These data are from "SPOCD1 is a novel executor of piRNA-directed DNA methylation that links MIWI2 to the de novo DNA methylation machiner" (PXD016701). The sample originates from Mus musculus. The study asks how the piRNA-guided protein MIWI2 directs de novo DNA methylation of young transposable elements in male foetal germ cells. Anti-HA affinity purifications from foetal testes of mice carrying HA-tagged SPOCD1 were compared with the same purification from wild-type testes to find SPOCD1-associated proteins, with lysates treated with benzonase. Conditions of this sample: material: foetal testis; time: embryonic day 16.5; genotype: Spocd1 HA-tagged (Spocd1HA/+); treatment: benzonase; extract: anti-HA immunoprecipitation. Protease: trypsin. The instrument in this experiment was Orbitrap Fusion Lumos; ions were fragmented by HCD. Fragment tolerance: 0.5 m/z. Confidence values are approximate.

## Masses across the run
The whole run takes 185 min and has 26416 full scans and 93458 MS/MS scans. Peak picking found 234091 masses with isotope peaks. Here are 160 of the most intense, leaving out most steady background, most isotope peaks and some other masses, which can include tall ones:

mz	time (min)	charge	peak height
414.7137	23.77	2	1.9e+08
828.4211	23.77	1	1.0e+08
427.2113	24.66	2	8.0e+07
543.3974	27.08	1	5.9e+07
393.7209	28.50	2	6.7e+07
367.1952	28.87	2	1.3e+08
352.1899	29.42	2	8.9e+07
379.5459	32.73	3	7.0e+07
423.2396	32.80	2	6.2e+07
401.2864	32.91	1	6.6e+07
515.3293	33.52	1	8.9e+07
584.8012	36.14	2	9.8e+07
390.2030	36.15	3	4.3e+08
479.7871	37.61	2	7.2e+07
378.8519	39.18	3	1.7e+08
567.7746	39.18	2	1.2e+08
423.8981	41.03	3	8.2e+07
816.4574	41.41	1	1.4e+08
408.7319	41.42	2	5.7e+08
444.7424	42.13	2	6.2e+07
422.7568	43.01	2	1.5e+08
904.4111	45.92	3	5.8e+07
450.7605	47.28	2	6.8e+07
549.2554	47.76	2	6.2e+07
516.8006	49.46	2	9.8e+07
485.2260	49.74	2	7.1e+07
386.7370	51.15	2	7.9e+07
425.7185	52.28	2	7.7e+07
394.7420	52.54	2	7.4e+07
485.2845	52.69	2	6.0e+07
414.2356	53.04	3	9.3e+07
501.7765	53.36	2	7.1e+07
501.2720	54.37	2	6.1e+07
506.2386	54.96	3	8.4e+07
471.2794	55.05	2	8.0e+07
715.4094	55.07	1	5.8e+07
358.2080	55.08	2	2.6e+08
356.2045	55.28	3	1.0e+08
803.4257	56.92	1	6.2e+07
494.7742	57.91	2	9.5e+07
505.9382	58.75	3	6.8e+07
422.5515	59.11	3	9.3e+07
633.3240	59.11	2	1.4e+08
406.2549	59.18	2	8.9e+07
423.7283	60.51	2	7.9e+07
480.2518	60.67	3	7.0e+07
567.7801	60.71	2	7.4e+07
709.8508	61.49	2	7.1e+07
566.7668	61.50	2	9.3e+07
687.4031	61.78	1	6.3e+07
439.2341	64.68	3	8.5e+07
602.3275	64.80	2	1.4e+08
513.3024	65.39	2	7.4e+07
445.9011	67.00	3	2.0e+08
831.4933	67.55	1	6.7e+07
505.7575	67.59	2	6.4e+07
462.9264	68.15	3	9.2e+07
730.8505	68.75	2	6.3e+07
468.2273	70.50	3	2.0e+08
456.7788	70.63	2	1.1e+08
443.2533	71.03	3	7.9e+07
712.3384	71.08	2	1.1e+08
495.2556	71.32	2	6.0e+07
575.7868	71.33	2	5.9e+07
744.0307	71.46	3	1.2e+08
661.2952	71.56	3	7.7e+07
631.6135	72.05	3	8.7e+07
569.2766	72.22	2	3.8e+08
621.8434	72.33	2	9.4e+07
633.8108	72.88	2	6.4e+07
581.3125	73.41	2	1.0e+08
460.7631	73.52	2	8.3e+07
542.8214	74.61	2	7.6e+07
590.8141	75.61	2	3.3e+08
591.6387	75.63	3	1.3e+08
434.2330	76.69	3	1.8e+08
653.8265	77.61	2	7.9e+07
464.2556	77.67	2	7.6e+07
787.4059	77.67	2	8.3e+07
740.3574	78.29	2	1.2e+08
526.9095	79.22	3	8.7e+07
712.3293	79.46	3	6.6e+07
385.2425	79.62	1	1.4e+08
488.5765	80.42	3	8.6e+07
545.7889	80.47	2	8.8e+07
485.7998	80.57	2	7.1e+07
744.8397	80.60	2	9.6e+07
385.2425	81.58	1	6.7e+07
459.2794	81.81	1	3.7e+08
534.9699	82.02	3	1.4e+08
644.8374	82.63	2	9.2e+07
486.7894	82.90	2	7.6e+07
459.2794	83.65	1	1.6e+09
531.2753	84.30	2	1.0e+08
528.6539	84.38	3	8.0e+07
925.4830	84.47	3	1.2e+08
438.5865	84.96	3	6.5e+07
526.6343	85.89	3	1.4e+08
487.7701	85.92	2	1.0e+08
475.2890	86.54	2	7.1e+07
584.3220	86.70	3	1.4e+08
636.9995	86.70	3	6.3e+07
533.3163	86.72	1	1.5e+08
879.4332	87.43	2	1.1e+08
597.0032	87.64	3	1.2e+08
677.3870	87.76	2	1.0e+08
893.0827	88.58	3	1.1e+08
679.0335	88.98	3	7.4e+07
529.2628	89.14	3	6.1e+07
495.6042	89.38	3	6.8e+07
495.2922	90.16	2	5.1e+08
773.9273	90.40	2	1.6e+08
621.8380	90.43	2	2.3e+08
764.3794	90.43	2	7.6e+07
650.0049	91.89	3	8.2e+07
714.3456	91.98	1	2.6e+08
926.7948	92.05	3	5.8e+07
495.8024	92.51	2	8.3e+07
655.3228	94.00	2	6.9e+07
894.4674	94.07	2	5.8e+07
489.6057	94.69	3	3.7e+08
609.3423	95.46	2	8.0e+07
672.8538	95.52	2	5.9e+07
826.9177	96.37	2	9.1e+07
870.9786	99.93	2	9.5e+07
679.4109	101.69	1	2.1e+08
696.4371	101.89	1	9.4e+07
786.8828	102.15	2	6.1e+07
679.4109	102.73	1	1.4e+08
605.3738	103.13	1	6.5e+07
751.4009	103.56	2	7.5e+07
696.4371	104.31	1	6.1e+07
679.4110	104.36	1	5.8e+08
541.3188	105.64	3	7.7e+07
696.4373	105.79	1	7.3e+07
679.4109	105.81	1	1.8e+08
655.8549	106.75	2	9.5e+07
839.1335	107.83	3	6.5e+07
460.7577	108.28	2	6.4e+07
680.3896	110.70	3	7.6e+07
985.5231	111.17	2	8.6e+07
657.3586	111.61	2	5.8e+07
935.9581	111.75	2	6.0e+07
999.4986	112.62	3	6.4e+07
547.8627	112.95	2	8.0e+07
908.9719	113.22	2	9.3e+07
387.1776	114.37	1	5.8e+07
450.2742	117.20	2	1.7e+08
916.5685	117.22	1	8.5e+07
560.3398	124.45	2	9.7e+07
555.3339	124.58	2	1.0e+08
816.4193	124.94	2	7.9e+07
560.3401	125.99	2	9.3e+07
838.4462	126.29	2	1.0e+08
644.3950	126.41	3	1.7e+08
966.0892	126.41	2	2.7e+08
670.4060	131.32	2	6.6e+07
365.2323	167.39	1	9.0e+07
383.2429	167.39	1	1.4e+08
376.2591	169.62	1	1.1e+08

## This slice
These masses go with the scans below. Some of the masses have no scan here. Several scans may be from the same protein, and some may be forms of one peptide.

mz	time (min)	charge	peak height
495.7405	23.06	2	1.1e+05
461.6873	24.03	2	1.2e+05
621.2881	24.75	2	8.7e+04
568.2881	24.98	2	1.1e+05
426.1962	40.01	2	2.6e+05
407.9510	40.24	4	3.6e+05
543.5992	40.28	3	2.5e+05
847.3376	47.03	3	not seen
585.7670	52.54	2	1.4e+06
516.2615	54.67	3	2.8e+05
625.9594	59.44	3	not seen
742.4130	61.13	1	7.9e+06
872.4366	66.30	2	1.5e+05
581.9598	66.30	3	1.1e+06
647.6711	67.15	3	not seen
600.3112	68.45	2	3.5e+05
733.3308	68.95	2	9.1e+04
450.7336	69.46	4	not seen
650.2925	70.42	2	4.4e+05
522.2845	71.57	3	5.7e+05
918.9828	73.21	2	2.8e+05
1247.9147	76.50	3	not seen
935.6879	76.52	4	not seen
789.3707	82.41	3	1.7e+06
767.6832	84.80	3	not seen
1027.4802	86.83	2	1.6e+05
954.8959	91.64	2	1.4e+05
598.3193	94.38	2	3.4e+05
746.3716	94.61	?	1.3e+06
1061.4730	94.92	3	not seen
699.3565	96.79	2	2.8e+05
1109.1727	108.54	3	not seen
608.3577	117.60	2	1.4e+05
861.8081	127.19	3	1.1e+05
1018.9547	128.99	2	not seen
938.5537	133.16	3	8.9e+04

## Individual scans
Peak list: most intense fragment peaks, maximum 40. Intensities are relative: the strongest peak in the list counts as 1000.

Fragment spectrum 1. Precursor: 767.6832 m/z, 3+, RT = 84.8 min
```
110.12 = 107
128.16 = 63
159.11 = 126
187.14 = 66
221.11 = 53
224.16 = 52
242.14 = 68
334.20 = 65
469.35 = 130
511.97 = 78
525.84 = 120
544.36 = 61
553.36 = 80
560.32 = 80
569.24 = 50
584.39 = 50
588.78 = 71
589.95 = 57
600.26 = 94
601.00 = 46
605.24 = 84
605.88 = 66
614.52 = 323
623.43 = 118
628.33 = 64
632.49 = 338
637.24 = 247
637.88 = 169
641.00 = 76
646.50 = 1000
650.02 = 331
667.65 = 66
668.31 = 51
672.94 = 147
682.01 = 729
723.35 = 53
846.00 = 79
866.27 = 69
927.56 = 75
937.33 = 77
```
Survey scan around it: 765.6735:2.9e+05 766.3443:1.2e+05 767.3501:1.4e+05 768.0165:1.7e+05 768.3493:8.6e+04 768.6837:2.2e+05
Identified fragments:
- y15++, 846.00
- y16++, 927.56
- b2, 221.11
- b3, 334.20
- H immonium, 110.12
Proposed peptide: GYLLYGVTHC[Carbamidomethyl]GDVDEC[Carbamidomethyl]SINK via the M+1 peak
Posterior probability: 70%
Source protein: Signal peptide, CUB and EGF-like domain-containing protein 3 (Scube3, Q66PY1), if the peptide is right

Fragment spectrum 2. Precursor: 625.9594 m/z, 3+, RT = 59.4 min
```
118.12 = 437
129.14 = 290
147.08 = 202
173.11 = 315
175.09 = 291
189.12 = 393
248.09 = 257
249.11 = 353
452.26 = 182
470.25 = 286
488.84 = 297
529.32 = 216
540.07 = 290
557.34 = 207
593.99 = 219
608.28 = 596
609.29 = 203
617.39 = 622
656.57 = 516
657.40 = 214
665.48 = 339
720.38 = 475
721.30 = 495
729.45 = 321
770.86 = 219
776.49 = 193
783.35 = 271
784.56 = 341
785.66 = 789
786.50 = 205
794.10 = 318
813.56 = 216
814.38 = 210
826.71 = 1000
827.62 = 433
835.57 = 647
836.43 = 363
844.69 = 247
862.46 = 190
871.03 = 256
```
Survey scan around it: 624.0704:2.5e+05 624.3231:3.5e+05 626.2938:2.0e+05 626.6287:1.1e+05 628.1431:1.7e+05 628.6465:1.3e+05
Identified fragments:
- y1, 118.12
- y2, 189.12
- b4, 557.34
- b9++, 608.28
- b10++, 665.48
- b11++, 729.45
- b12++, 794.10
- b13++, 844.69
- b2-H2O, 248.09
- b6-H2O, 783.35
- b13-H2O++, 835.57
- b14-H2O++, 871.03
Proposed peptide: QHYQMIQREDQETAV
Posterior probability: 99%
Source protein: Diacylglycerol kinase zeta (Dgkz, Q80UP3)

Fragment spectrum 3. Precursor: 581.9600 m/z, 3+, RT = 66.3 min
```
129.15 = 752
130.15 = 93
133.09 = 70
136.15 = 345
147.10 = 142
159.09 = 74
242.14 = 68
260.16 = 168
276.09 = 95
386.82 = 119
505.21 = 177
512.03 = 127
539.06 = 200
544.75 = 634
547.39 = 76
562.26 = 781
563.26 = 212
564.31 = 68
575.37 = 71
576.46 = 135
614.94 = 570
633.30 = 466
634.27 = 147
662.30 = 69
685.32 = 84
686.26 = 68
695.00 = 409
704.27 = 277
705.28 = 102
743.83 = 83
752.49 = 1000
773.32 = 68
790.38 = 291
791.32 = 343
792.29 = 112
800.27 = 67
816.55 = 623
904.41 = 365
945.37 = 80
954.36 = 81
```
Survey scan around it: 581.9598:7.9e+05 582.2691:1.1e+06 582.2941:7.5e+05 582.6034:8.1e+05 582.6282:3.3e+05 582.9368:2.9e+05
Identified fragments:
- y5, 505.21
- y6, 562.26
- y7, 633.30
- y8, 704.27
- y9, 791.32
- y10, 954.36
- b2, 276.09
- b5, 575.37
- b6, 662.30
- b7, 790.38
- Y immonium, 136.15
- y6 13C, 563.26
- y7 13C, 634.27
- y8 13C, 705.28
- y9 13C, 792.29
Proposed peptide: KFLDASQYSAAGGSSVR
Posterior probability: 99%
Source protein: Exocyst complex component 4 (Exoc4, O35382)

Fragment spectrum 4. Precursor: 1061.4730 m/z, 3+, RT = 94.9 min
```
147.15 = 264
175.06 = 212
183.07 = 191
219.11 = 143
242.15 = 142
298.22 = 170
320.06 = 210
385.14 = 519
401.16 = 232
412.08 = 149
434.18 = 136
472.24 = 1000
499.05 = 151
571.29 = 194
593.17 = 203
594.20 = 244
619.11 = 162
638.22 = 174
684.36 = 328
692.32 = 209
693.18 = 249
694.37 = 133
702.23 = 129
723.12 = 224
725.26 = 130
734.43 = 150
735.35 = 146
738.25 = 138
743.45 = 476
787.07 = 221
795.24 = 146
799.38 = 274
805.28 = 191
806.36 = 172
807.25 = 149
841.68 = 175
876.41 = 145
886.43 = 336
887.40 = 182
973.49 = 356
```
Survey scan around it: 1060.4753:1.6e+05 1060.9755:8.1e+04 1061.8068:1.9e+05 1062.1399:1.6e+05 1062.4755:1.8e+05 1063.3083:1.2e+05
Identified fragments:
- y1, 175.06
- y3, 385.14
- y4, 472.24
- y5, 571.29
- y6, 684.36
- y7, 799.38
- y8, 886.43
- y9, 973.49
- y14++, 743.45
- y15++, 787.07
- b2, 219.11
- y8 13C, 887.40
Proposed peptide: SMSSEGENSEGSDGGAQSPLSNTSSDLVSPLR
Posterior probability: 90%
Source protein: E3 ubiquitin-protein ligase listerin (Ltn1, Q6A009)

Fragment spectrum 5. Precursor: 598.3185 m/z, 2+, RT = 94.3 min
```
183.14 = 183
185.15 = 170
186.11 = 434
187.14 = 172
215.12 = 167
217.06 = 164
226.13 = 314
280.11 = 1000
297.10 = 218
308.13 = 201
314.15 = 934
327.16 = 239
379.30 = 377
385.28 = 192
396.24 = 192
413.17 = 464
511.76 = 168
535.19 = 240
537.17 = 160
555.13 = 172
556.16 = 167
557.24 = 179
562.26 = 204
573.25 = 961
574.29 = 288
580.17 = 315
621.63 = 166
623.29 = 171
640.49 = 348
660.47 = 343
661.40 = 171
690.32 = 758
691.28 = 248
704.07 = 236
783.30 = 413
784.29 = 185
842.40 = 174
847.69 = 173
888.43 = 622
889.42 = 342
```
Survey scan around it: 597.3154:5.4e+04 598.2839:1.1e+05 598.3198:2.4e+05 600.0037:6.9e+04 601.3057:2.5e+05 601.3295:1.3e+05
Identified fragments:
- y5, 573.25
- y7, 783.30
- b2, 186.11
- b3, 314.15
- b4, 413.17
- b6, 623.29
- b3-NH3, 297.10
- b4-NH3, 396.24
- a4, 385.28
- y5 13C, 574.29
- y7 13C, 784.29
Proposed peptide: GQQVPLPQTLD
Posterior probability: 90%
Source protein: CST complex subunit TEN1 (Ten1, Q9D7K2)

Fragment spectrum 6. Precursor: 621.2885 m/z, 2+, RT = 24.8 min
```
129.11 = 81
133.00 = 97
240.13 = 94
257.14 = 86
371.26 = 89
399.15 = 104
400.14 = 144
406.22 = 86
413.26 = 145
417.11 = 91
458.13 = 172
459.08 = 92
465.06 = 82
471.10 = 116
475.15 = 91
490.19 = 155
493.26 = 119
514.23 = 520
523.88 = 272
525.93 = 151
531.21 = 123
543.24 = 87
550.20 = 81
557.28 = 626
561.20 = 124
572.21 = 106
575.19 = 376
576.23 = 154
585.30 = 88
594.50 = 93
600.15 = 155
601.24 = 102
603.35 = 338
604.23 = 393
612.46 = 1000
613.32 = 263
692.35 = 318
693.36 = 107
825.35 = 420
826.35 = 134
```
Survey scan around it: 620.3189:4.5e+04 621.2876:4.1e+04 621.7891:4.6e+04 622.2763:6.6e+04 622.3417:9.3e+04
Identified fragments:
- y4, 406.22
- y5, 543.24
- y6, 600.15
- y8, 825.35
- y8++, 413.26
- y9++, 493.26
- y10++, 557.28
- b2, 257.14
- b3, 417.11
- b4, 514.23
- y1-H2O, 129.11
- b2-NH3, 240.13
- b3-H2O, 399.15
- b3-NH3, 400.14
- precursor-H2O++, 612.46
- y8 13C, 826.35
Proposed peptide: QQC[Carbamidomethyl]PQGHSATK
Posterior probability: 99%
Source protein: Nucleolar and spindle-associated protein 1 (Nusap1, Q9ERH4)

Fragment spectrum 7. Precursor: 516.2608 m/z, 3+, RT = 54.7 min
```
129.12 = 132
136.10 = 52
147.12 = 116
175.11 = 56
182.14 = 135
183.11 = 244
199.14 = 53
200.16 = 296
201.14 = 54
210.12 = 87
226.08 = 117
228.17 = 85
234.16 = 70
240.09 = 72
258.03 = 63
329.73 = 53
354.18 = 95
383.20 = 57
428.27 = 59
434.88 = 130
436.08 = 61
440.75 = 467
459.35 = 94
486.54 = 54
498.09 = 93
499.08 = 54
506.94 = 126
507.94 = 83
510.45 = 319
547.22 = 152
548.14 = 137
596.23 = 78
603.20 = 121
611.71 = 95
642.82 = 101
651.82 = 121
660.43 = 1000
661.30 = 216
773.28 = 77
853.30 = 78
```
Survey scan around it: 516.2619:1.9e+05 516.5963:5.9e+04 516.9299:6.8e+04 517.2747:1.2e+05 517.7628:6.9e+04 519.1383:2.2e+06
Identified fragments:
- y1, 147.12
- y2, 234.16
- y5, 596.23
- y7, 853.30
- y10++, 611.71
- y11++, 660.43
- y11+++, 440.75
- b2, 228.17
- y1-H2O, 129.12
- b2-H2O, 210.12
- a2, 200.16
- precursor-H2O+++, 510.45
Proposed peptide: QVPQKLEQC[Carbamidomethyl]MASK
Posterior probability: 99%
Source protein: Exocyst complex component 4 (Exoc4, O35382)

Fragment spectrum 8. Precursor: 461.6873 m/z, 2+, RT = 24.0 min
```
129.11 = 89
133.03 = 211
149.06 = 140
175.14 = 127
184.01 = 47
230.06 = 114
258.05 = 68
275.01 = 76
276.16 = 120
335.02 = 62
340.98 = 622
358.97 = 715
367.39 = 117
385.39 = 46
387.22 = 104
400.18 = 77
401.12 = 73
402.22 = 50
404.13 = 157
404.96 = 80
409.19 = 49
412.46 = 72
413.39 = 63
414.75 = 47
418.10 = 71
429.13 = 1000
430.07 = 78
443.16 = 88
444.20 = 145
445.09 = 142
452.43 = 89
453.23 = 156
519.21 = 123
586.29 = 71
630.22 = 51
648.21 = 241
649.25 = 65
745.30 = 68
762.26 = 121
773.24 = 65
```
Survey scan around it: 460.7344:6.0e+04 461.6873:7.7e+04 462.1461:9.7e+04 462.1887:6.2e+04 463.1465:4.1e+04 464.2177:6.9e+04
Identified fragments:
- y1, 175.14
- y2, 276.16
- y4, 519.21
- y5, 648.21
- y6, 762.26
- b2, 275.01
- y6-NH3, 745.30
- b2-NH3, 258.05
- a1, 133.03
- y3-NH3 or b3-NH3, 387.22
- b3 or y3, 404.13
- y5 13C, 649.25
Proposed peptide: C[Carbamidomethyl]NEDQTR
Posterior probability: 99%
Source protein: DNA-directed RNA polymerase II subunit RPB3 (Polr2c, P97760)

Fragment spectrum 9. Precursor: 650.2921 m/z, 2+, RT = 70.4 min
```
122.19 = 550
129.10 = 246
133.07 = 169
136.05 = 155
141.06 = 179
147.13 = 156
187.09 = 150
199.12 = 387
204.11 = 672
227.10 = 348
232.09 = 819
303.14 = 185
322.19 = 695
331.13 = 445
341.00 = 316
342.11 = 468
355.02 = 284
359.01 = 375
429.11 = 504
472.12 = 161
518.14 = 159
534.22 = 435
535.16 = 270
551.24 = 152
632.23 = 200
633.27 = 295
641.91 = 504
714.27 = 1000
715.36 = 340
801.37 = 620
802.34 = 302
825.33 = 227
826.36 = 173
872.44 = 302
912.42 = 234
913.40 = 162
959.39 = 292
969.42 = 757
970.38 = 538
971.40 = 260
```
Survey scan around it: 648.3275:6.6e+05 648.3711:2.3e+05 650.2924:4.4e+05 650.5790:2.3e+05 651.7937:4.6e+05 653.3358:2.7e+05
Identified fragments:
- y2, 322.19
- y4, 534.22
- y6, 825.33
- y7, 912.42
- y8, 969.42
- b2, 232.09
- b3, 331.13
- a1, 133.07
- a2, 204.11
- a3, 303.14
- Y immonium, 136.05
- y7 13C, 913.40
- y8 13C, 970.38
Proposed peptide: C[Carbamidomethyl]AVGSYQPDFR
Posterior probability: 99%
Source protein: Signal peptide, CUB and EGF-like domain-containing protein 3 (Scube3, Q66PY1)

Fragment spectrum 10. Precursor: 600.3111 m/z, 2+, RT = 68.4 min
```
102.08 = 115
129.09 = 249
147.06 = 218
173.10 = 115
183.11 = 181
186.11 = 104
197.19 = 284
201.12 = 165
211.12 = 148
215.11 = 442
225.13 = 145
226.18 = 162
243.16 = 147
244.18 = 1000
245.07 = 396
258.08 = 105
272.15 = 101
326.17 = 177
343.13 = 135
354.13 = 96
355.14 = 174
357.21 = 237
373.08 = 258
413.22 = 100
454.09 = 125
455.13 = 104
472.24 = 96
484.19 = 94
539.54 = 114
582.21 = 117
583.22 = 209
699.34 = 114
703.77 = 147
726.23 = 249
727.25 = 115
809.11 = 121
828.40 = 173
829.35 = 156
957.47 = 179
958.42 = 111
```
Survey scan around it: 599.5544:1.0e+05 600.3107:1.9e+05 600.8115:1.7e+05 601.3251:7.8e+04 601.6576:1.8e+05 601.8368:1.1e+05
Identified fragments:
- y1, 147.06
- y2, 244.18
- y3, 357.21
- y6, 699.34
- y7, 828.40
- y8, 957.47
- b2, 243.16
- y1-H2O, 129.09
- y2-H2O, 226.18
- b2-H2O, 225.13
- b3-H2O, 354.13
- b6-H2O, 726.23
- a1, 102.08
- a2, 215.11
- y8 13C, 958.42
Proposed peptide: ELEENEVIPK
Posterior probability: 99%
Source protein: Syndecan-4 (Sdc4, O35988)

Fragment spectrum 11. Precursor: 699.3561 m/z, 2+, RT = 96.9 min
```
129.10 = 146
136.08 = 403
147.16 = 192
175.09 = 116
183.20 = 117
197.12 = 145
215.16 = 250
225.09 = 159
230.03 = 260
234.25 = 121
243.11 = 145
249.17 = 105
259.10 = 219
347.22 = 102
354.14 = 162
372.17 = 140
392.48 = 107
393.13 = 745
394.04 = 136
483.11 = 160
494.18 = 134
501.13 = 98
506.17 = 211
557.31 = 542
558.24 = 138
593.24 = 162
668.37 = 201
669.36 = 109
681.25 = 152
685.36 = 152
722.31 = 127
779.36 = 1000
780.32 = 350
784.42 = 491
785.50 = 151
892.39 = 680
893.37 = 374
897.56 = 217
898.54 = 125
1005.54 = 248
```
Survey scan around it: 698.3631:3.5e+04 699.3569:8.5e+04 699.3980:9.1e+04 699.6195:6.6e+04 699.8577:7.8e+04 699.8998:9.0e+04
Identified fragments:
- y1, 175.09
- y4, 494.18
- y5, 593.24
- y6, 722.31
- y7, 779.36
- y8, 892.39
- y9, 1005.54
- b2, 230.03
- b3, 393.13
- b4, 506.17
- y2-NH3, 215.16
- Y immonium, 136.08
- b3 13C, 394.04
- y7 13C, 780.32
- y8 13C, 893.37
Proposed peptide: NDYLIGEVYVGR
Posterior probability: 99%
Source protein: E3 ubiquitin-protein ligase listerin (Ltn1, Q6A009)

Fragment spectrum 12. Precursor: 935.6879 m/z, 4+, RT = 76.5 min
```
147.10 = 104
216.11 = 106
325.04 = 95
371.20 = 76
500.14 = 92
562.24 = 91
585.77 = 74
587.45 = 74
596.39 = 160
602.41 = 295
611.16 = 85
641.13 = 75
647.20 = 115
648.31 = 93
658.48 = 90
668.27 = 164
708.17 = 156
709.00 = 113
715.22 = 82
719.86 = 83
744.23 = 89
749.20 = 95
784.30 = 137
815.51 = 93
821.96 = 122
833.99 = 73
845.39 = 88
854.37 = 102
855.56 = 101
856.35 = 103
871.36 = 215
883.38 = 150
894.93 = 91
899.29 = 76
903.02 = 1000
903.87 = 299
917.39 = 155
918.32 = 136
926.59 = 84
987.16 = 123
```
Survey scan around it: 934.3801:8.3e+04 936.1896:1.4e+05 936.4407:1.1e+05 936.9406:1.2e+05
Identified fragments:
- y1, 147.10
- y9, 899.29
- y18++, 903.02
- y20++, 987.16
- y20+++, 658.48
- y22+++, 719.86
- b2, 216.11
- b6, 715.22
- b8, 883.38
- y7 or y13++, 647.20
- y8 or a7, 784.30
- y17++ or y27+++, 854.37
Proposed peptide: SQPLC[Carbamidomethyl]EPAPLSGTSASPSPAPPAC[Carbamidomethyl]SQPAPDHPSSAASK
Posterior probability: 90%
Source protein: Homeobox protein Hox-C4 (Hoxc4, Q08624)

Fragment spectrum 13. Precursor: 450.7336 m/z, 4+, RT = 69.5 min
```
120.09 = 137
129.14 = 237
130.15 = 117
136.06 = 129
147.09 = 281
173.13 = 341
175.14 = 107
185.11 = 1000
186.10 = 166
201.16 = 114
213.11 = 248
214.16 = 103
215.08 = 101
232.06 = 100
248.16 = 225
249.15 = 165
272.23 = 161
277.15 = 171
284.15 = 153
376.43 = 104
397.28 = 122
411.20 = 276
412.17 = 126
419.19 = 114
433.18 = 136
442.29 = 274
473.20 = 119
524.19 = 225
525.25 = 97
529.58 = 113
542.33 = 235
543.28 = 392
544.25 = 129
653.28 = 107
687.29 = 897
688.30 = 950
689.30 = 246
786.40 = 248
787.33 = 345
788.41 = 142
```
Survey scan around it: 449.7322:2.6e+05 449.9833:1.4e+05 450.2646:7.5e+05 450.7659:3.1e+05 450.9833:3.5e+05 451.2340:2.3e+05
Identified fragments:
- y1, 147.09
- y4, 543.28
- y4++, 272.23
- b2, 232.06
- b10++, 529.58
- y1-H2O, 129.14
- y4 13C, 544.25
Proposed peptide: AC[Carbamidomethyl]SSSDKHALVTPWLK
Posterior probability: 90%
Source protein: E3 ubiquitin-protein ligase listerin (Ltn1, Q6A009)

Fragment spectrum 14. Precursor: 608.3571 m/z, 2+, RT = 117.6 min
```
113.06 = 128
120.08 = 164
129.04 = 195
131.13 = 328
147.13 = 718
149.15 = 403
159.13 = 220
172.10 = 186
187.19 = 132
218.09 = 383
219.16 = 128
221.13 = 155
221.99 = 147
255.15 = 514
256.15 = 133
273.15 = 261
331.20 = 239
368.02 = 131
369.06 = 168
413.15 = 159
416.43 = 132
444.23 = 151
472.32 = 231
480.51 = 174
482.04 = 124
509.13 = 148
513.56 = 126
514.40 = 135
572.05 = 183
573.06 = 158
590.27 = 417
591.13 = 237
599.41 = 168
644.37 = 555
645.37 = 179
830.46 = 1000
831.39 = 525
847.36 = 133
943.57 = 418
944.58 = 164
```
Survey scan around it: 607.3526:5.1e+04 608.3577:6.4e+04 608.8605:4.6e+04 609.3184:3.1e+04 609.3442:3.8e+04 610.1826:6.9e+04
Identified fragments:
- y1, 147.13
- y2, 218.09
- y3, 331.20
- y4, 444.23
- y6, 644.37
- y7, 830.46
- y8, 943.57
- y8++, 472.32
- b2, 172.10
- b3, 273.15
- y1-H2O, 129.04
- b3-H2O, 255.15
- b4-NH3, 369.06
- precursor-H2O++, 599.41
- W immonium, 159.13
- y6 13C, 645.37
- y7 13C, 831.39
- y8 13C, 944.58
Proposed peptide: NGTLWSLIIAK
Posterior probability: 99%
Source protein: E3 ubiquitin-protein ligase listerin (Ltn1, Q6A009)

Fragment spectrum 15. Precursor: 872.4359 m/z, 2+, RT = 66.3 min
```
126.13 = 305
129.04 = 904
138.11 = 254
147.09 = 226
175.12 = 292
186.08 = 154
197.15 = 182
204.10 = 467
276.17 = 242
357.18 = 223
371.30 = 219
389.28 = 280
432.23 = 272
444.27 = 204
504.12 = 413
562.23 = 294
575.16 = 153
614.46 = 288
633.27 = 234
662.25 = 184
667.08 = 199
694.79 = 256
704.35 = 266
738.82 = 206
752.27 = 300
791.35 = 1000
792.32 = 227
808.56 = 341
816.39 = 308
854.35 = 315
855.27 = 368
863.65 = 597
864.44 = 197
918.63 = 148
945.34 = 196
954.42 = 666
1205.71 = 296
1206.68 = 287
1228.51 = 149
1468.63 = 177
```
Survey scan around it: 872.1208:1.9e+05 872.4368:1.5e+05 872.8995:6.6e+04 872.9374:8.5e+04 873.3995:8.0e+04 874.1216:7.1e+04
Same neutral mass as scan 3, at another charge and at about the same time. Recurring here: that scan's b2, b5, b6, y6, y7, y8, y9 and y10.
Identified fragments:
- y1, 175.12
- y6, 562.23
- y7, 633.27
- y8, 704.35
- y9, 791.35
- y10, 954.42
- y15, 1468.63
- y16++, 808.56
- b2, 276.17
- b3, 389.28
- b4, 504.12
- b5, 575.16
- b6, 662.25
- b3-H2O, 371.30
- precursor-H2O++, 863.65
- y9 13C, 792.32
Proposed peptide: KFLDASQYSAAGGSSVR
Posterior probability: 99%
Source protein: Exocyst complex component 4 (Exoc4, O35382)

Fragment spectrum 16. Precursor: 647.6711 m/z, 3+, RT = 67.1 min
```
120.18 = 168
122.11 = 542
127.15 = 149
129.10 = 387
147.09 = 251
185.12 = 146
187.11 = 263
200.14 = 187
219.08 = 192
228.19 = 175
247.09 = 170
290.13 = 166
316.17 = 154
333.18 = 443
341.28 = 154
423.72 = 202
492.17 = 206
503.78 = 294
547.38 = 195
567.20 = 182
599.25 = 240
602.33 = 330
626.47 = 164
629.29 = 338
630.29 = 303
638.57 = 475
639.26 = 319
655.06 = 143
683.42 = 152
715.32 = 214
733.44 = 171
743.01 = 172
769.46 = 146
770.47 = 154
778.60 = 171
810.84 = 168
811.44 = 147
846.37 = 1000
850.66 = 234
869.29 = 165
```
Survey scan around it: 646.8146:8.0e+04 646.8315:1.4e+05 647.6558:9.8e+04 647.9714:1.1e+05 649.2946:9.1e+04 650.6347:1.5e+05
Identified fragments:
- y1, 147.09
- y10++, 547.38
- y13++, 743.01
- b9++, 503.78
- b14++, 769.46
- b16+++, 599.25
- y1-H2O, 129.10
- a3, 316.17
- b12++ or b6-H2O, 683.42
- F immonium, 120.18
Proposed peptide: TKNILMFTGETEATKEK
Posterior probability: 70%
Runners-up: PSMANRIMPSPEVKQQK (confidence 5%)
The fragments do not clearly separate these candidates.
Source protein: RNA polymerase-associated protein CTR9 homolog (Ctr9, Q62018), if the peptide is right

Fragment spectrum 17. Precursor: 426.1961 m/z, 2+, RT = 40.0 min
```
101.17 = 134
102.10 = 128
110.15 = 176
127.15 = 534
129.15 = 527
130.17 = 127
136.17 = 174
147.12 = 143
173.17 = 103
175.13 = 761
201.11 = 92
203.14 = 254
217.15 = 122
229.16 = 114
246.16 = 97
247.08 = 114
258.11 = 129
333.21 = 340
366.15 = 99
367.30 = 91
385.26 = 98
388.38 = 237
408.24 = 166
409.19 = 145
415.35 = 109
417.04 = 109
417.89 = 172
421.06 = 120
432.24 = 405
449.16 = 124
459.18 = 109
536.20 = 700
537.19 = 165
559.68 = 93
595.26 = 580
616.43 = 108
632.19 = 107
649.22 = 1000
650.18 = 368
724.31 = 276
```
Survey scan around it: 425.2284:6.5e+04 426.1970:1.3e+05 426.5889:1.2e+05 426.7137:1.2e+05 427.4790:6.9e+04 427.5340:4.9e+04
Identified fragments:
- y1, 175.13
- y3, 449.16
- y4, 536.20
- y5, 649.22
- b2, 203.14
- b4-H2O, 385.26
- precursor-H2O++, 417.04
- y4 13C, 537.19
- y5 13C, 650.18
Proposed peptide: AMLSC[Carbamidomethyl]NR
Posterior probability: 95%
Source protein: Signal peptide, CUB and EGF-like domain-containing protein 3 (Scube3, Q66PY1)

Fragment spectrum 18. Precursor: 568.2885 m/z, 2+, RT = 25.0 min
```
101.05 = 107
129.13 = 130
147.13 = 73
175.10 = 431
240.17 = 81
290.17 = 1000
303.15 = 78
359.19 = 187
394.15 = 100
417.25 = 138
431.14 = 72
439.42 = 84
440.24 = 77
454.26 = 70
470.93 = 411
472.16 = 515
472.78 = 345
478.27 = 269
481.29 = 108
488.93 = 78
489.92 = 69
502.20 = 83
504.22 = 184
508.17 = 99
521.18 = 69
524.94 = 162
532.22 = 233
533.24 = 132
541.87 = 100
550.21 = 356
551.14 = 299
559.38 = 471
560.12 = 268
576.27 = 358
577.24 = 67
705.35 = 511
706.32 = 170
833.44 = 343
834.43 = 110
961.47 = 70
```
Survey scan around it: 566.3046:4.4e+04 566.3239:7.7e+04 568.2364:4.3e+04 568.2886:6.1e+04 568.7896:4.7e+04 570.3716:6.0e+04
Identified fragments:
- y5, 576.27
- y6, 705.35
- y7, 833.44
- y9++, 524.94
- b4, 431.14
- a2, 147.13
- a5, 532.22
- y1 or b2, 175.10
- y7++ or b8++, 417.25
- y8++ or b9++, 481.29
- precursor-H2O++, 559.38
- y5 13C, 577.24
- y6 13C, 706.32
- y7 13C, 834.43
Proposed peptide: SSQKESSVQR
Posterior probability: 99%
Source protein: 182 kDa tankyrase-1-binding protein (Tnks1bp1, P58871)

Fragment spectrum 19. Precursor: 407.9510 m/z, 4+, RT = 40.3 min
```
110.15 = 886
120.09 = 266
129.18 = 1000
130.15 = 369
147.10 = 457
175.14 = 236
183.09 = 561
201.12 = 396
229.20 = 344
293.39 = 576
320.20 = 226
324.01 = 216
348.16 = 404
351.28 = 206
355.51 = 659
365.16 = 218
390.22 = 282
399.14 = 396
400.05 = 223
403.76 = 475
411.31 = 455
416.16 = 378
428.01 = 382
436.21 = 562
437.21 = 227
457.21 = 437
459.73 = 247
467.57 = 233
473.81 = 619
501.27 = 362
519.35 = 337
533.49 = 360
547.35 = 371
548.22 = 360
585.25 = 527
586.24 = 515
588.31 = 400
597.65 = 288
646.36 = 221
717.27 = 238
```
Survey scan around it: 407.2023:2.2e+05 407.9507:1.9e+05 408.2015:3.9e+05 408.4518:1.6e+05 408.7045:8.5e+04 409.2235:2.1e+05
Identified fragments:
- y1, 147.10
- y3, 436.21
- y8++, 547.35
- y10+++, 428.01
- b3, 348.16
- b7++, 411.31
- b8++, 459.73
- b9++, 533.49
- y1-H2O, 129.18
- a2, 183.09
- a3, 320.20
- b10++ or y9++, 597.65
- precursor-H2O++++, 403.76
- H immonium, 110.15
- F immonium, 120.09
- y3 13C, 437.21
Proposed peptide: [Gln->pyro-Glu]-QVHSTERPFKC[Carbamidomethyl]EK
Posterior probability: 99%
Source protein: Myc-associated zinc finger protein (Maz, P56671)

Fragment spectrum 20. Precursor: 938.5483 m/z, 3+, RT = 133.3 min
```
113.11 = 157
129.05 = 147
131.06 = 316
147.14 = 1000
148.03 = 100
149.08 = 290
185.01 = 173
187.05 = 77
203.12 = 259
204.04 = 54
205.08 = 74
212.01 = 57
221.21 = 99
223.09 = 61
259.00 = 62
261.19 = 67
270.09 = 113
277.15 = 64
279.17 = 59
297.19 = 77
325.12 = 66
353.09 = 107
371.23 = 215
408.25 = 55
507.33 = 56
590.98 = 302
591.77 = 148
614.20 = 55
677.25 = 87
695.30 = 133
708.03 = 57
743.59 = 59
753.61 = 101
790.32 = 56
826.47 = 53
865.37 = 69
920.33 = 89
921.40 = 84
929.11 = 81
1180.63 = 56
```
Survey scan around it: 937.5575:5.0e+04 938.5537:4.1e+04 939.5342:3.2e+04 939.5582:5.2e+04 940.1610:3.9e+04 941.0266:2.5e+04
Identified fragments: no ion series assigned
Proposed peptide: unknown

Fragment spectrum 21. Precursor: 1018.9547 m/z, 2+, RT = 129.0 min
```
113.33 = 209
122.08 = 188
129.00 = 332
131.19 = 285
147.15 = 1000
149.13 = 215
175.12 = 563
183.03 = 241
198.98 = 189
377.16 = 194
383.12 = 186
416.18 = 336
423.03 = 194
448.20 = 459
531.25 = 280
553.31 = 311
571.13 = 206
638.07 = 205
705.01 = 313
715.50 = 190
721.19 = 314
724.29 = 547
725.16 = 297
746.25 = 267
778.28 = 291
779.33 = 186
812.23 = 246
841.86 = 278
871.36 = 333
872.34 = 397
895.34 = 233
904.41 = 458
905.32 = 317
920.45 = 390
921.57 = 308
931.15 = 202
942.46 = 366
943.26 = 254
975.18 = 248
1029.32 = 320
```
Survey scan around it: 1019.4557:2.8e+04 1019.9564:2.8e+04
Identified fragments:
- y1, 175.12
- y3, 448.20
- y5, 724.29
- y6, 871.36
- y7, 942.46
- y8, 1029.32
- b6, 638.07
- b7, 725.16
- b9, 895.34
- b8-H2O, 778.28
- a2, 147.15
- b8-H2O 13C, 779.33
Proposed peptide: SSSSEC[Carbamidomethyl]SAVISAFFEC[Carbamidomethyl]LR
Posterior probability: 99%
Source protein: E3 ubiquitin-protein ligase listerin (Ltn1, Q6A009)

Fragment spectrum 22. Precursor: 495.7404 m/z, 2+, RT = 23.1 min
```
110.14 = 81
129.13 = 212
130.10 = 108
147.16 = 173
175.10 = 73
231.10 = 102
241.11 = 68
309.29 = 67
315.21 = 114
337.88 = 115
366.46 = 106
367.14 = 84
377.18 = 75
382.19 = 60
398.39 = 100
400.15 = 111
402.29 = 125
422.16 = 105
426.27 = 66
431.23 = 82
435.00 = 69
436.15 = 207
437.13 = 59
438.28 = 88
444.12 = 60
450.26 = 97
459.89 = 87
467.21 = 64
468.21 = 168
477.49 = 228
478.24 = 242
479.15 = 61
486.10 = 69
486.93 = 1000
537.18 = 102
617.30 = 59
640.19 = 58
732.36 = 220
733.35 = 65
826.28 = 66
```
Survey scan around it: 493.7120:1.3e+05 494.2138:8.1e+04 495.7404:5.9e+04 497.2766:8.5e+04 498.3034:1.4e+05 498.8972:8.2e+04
Identified fragments:
- y1, 147.16
- y3, 315.21
- y4, 402.29
- y6, 617.30
- y6++, 309.29
- y7, 732.36
- y8++, 431.23
- y1-H2O, 129.13
- b2-H2O, 241.11
- b4-NH3, 444.12
- b8-H2O, 826.28
- a2, 231.10
- precursor-H2O++, 486.93
- y7 13C, 733.35
Proposed peptide: EEDSKSPAK
Posterior probability: 99%
Source protein: 182 kDa tankyrase-1-binding protein (Tnks1bp1, P58871)

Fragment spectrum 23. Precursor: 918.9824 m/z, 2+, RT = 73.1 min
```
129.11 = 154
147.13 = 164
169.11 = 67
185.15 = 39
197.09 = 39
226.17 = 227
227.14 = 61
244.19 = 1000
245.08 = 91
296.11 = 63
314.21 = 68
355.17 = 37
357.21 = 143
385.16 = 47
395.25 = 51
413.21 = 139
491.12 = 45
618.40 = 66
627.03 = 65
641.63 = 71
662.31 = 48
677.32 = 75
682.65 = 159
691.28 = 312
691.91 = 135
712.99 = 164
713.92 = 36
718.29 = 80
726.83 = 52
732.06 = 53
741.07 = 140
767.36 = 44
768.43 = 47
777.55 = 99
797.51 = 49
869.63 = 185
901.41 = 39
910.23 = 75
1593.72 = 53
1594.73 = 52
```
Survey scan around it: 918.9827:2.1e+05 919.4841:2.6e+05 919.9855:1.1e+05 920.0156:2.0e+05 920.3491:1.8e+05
Compared with scan 10, this peptide measures about 637.34 Da heavier. Recurring here: scan 10's y1, y2 and y3.
Identified fragments:
- y1, 147.13
- y2, 244.19
- y3, 357.21
- y12++, 712.99
- y13++, 777.55
- y15++, 869.63
- b2, 197.09
- b4, 413.21
- b7, 767.36
- b11++, 627.03
- b12++, 691.28
- b13++, 741.07
- b14, 1593.72
- b14++, 797.51
- y1-H2O, 129.11
- y2-H2O, 226.17
- y13-H2O++, 768.43
- b4-H2O, 395.25
- a2, 169.11
- a4, 385.16
- precursor-H2O++, 910.23
- b14 13C, 1594.73
Proposed peptide: VPSEPKELEENEVIPK
Posterior probability: 99%
Source protein: Syndecan-4 (Sdc4, O35988)

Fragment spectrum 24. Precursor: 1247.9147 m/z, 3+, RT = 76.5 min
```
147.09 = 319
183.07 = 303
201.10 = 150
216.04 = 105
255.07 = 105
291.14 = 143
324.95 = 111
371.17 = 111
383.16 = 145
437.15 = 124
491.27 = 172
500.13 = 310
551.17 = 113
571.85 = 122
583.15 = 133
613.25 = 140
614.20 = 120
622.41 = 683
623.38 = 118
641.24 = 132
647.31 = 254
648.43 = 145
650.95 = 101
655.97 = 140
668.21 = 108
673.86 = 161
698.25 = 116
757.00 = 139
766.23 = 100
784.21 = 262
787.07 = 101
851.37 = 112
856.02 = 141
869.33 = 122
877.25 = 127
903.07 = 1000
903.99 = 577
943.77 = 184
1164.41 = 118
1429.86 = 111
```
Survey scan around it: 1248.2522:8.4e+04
Identified fragments:
- y1, 147.09
- y7, 647.31
- y8, 784.21
- y12, 1164.41
- y18++, 903.07
- b2, 216.04
- b6-NH3, 698.25
Proposed peptide: SQPLC[Carbamidomethyl]EPAPLSGTSASPSPAPPAC[Carbamidomethyl]SQPAPDHPSSAASK via the M+2 peak
Posterior probability: 55%
Source protein: Homeobox protein Hox-C4 (Hoxc4, Q08624), if the peptide is right

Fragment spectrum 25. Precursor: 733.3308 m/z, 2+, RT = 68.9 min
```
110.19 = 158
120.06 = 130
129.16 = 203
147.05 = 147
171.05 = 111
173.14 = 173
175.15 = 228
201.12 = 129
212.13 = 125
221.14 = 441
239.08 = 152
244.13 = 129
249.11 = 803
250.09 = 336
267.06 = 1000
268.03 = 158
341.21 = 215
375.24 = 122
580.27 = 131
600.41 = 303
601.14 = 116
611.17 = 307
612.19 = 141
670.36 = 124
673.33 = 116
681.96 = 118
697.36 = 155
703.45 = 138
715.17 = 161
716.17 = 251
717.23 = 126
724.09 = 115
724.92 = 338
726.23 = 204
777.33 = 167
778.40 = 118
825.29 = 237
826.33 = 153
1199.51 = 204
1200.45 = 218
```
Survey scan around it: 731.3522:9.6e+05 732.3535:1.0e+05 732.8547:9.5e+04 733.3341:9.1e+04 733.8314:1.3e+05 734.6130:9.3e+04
Identified fragments:
- y1, 175.15
- y4, 611.17
- y5, 726.23
- y6, 825.29
- y9, 1199.51
- y9++, 600.41
- b2, 267.06
- b2-H2O, 249.11
- a2, 239.08
- precursor-H2O++, 724.09
- y4 13C, 612.19
- y6 13C, 826.33
Proposed peptide: EHPNYVDC[Carbamidomethyl]YLR
Posterior probability: 85%
Source protein: RNA polymerase-associated protein CTR9 homolog (Ctr9, Q62018)

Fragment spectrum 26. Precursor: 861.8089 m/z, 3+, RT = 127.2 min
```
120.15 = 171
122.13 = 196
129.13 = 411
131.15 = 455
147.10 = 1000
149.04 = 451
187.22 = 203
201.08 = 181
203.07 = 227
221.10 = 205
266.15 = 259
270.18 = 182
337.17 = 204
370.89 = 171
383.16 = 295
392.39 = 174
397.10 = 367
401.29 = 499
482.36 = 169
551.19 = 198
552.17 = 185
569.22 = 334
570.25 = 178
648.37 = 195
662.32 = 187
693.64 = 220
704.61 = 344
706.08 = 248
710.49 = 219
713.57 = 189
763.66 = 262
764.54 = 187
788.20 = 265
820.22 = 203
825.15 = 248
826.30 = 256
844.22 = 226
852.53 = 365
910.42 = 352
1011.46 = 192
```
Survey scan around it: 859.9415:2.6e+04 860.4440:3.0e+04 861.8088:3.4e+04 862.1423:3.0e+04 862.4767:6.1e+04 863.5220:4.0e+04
Identified fragments:
- y4, 401.29
- y6, 569.22
- y9, 852.53
- b7, 710.49
- b9, 910.42
- b10, 1011.46
- b14++, 704.61
- b4-H2O, 392.39
Proposed peptide: KPSPTQAAETPALDLPLPSVPAPATL via the M+1 peak
Posterior probability: 90%
Source protein: Negative elongation factor B (Nelfb, Q8C4Y3)

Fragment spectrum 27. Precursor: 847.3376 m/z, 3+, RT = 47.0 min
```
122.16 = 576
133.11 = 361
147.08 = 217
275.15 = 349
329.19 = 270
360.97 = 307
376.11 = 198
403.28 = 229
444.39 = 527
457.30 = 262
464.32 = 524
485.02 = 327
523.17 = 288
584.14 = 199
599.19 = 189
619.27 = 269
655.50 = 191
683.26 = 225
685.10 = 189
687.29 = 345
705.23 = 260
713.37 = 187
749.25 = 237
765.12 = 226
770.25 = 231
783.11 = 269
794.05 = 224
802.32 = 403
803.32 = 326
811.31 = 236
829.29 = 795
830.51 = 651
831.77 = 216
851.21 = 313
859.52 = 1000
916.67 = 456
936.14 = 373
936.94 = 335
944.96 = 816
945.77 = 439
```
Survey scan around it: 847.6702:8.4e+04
Identified fragments:
- y3, 329.19
- y4, 457.30
- y6, 687.29
- y7, 802.32
- y15++, 859.52
- y16++, 916.67
- y17++, 944.96
- y12-H2O++, 713.37
Proposed peptide: LTC[Carbamidomethyl]NYGNGGC[Carbamidomethyl]QHTC[Carbamidomethyl]DDTEQGPR
Posterior probability: 90%
Source protein: Signal peptide, CUB and EGF-like domain-containing protein 3 (Scube3, Q66PY1)

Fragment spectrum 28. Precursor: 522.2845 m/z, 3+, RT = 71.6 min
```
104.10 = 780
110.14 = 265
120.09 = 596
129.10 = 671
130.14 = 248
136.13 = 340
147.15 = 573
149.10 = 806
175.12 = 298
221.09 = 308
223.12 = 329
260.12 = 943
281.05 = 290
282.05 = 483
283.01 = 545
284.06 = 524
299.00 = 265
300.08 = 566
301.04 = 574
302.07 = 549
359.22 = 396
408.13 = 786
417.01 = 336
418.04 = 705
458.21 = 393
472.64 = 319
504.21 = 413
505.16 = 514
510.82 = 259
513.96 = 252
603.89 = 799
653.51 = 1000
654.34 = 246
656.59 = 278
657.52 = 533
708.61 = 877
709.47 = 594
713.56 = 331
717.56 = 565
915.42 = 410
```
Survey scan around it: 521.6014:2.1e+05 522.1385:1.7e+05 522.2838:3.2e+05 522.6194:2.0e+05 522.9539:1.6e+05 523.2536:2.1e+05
Identified fragments:
- y1, 147.15
- y8, 915.42
- y12++, 717.56
- y1-H2O, 129.10
- y2 or b2, 260.12
- y3 or b3, 359.22
- y4 or y8++, 458.21
- b8++ or b4-NH3, 505.16
- y10++ or b10++, 603.89
- y11++ or b11++, 653.51
- M immonium, 104.10
- Y immonium, 136.13
Proposed peptide: MQVYKDDQVVVIK
Posterior probability: 99%
Source protein: Aprataxin (Aptx, Q7TQC5)

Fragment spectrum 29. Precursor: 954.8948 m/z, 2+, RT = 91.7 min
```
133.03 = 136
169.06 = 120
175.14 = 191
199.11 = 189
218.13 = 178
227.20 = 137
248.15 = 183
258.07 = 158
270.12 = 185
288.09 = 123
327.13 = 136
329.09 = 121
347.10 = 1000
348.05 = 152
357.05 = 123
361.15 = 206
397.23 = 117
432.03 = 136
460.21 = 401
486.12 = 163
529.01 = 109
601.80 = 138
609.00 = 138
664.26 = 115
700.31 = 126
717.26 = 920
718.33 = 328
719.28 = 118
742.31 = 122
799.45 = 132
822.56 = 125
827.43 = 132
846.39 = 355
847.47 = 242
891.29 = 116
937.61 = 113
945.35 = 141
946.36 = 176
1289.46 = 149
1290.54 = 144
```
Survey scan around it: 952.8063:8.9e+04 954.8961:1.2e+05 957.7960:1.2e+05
Identified fragments:
- y1, 175.14
- y2, 361.15
- y5, 717.26
- y6, 846.39
- y7, 945.35
- y9++, 601.80
- b2, 218.13
- b3, 347.10
- y5-NH3, 700.31
- b3-H2O, 329.09
- a1, 133.03
- a4, 432.03
- y3 or b4, 460.21
- y10 or b11, 1289.46
- y5 13C, 718.33
- y6 13C, 847.47
Proposed peptide: C[Carbamidomethyl]GELC[Carbamidomethyl]SPC[Carbamidomethyl]VEPC[Carbamidomethyl]VWR
Posterior probability: 99%
Source protein: NFX1-type zinc finger-containing protein 1 (Znfx1, Q8R151)

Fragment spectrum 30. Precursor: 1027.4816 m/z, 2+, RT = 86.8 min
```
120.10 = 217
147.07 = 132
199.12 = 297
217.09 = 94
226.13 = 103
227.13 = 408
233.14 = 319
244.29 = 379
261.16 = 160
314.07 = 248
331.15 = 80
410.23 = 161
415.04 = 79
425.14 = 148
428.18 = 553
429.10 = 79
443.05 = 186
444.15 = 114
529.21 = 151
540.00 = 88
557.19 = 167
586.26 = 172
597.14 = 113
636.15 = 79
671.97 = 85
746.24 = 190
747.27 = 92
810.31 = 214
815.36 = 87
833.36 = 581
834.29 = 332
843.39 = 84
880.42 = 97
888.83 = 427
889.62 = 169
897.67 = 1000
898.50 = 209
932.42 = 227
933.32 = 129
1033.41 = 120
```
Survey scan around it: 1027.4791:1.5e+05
Identified fragments:
- y1, 147.07
- y2, 244.29
- y3, 331.15
- y4, 428.18
- y5, 529.21
- y6, 586.26
- y7, 746.24
- y8, 833.36
- y9, 932.42
- y10, 1033.41
- y17++, 897.67
- b2, 261.16
- y2-H2O, 226.13
- y2-NH3, 227.13
- y3-NH3, 314.07
- y4-H2O, 410.23
- y8-H2O, 815.36
- b5-NH3, 557.19
- a2, 233.14
- y4 13C, 429.10
- y7 13C, 747.27
- y8 13C, 834.29
- y9 13C, 933.32
Proposed peptide: FLPESENGFTVSC[Carbamidomethyl]GTPSPK
Posterior probability: 99%
Source protein: Signal peptide, CUB and EGF-like domain-containing protein 3 (Scube3, Q66PY1)

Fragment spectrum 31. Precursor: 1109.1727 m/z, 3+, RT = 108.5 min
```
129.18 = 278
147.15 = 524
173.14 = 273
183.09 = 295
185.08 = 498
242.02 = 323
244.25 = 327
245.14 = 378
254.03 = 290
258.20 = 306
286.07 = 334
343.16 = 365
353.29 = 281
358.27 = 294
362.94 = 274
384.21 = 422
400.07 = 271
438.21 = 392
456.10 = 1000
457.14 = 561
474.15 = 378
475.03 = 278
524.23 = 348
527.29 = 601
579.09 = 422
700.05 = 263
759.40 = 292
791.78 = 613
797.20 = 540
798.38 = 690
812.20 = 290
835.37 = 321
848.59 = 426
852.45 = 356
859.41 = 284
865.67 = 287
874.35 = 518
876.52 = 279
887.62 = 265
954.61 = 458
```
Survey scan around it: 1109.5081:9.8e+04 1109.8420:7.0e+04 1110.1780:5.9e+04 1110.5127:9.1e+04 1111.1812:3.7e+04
Identified fragments: no ion series assigned
Proposed peptide: none found

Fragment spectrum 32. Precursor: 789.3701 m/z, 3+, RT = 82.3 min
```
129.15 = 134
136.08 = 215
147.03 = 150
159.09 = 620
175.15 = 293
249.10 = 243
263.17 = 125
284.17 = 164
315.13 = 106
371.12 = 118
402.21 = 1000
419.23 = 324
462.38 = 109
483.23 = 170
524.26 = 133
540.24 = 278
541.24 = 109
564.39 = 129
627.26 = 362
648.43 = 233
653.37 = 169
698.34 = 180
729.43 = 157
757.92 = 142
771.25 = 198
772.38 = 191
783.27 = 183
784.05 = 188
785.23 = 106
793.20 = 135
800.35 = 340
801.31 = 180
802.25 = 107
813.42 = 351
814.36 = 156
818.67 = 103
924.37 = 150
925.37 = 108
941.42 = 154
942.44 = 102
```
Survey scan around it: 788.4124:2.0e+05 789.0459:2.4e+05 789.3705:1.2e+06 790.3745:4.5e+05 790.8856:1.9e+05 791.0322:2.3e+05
Identified fragments: no ion series assigned
Proposed peptide: unidentified

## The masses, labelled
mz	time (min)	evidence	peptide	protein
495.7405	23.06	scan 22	EEDSKSPAK	Tnks1bp1
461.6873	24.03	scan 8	C[Carbamidomethyl]NEDQTR	Polr2c
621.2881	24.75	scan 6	QQC[Carbamidomethyl]PQGHSATK	Nusap1
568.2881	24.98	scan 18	SSQKESSVQR	Tnks1bp1
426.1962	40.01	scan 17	AMLSC[Carbamidomethyl]NR	Scube3
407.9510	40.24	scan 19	[Gln->pyro-Glu]-QVHSTERPFKC[Carbamidomethyl]EK	Maz
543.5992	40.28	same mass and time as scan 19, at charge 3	[Gln->pyro-Glu]-QVHSTERPFKC[Carbamidomethyl]EK	Maz
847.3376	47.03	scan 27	LTC[Carbamidomethyl]NYGNGGC[Carbamidomethyl]QHTC[Carbamidomethyl]DDTEQGPR	Scube3
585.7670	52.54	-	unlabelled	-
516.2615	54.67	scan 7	QVPQKLEQC[Carbamidomethyl]MASK	Exoc4
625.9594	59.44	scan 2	QHYQMIQREDQETAV	Dgkz
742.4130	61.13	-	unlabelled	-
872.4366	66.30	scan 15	KFLDASQYSAAGGSSVR	Exoc4
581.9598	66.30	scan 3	KFLDASQYSAAGGSSVR	Exoc4
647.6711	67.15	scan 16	TKNILMFTGETEATKEK (uncertain)	Ctr9, if the peptide is right
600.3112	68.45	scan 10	ELEENEVIPK	Sdc4
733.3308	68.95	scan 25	EHPNYVDC[Carbamidomethyl]YLR	Ctr9
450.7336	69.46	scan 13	AC[Carbamidomethyl]SSSDKHALVTPWLK	Ltn1
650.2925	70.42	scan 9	C[Carbamidomethyl]AVGSYQPDFR	Scube3
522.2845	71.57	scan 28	MQVYKDDQVVVIK	Aptx
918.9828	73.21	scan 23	VPSEPKELEENEVIPK	Sdc4
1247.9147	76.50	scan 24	SQPLC[Carbamidomethyl]EPAPLSGTSASPSPAPPAC[Carbamidomethyl]SQPAPDHPSSAASK via the M+2 peak (uncertain)	Hoxc4, if the peptide is right
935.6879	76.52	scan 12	SQPLC[Carbamidomethyl]EPAPLSGTSASPSPAPPAC[Carbamidomethyl]SQPAPDHPSSAASK	Hoxc4
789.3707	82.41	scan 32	unlabelled	-
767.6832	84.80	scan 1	GYLLYGVTHC[Carbamidomethyl]GDVDEC[Carbamidomethyl]SINK via the M+1 peak (uncertain)	Scube3, if the peptide is right
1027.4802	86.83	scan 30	FLPESENGFTVSC[Carbamidomethyl]GTPSPK	Scube3
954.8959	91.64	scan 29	C[Carbamidomethyl]GELC[Carbamidomethyl]SPC[Carbamidomethyl]VEPC[Carbamidomethyl]VWR	Znfx1
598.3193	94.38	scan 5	GQQVPLPQTLD	Ten1
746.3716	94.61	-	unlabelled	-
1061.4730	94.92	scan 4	SMSSEGENSEGSDGGAQSPLSNTSSDLVSPLR	Ltn1
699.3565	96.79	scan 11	NDYLIGEVYVGR	Ltn1
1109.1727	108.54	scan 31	unlabelled	-
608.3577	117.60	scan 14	NGTLWSLIIAK	Ltn1
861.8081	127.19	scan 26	KPSPTQAAETPALDLPLPSVPAPATL via the M+1 peak	Nelfb
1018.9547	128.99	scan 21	SSSSEC[Carbamidomethyl]SAVISAFFEC[Carbamidomethyl]LR	Ltn1
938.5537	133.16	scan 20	unlabelled	-

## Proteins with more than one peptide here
- Scans 3, 7 and 15: 2 peptides of Exocyst complex component 4 (Exoc4, O35382). These scans cover residues 136-148 and 241-257 of its 975 residues.
- Scans 4, 11, 13, 14 and 21: 5 peptides of E3 ubiquitin-protein ligase listerin (Ltn1, Q6A009). These scans cover residues 400-417, 555-586, 722-737, 783-794 and 1083-1093 of its 1767 residues.
- Scans 9, 17, 27 and 30: 4 peptides of Signal peptide, CUB and EGF-like domain-containing protein 3 (Scube3, Q66PY1). These scans cover residues 199-220, 412-418, 435-453 and 765-775 of its 993 residues. Scan 1 may belong here too.
- Scans 10 and 23: 2 peptides of Syndecan-4 (Sdc4, O35988). These scans cover residues 100-115 of its 198 residues.
- Scans 18 and 22: 2 peptides of 182 kDa tankyrase-1-binding protein (Tnks1bp1, P58871). These scans cover residues 209-217 and 1668-1677 of its 1720 residues.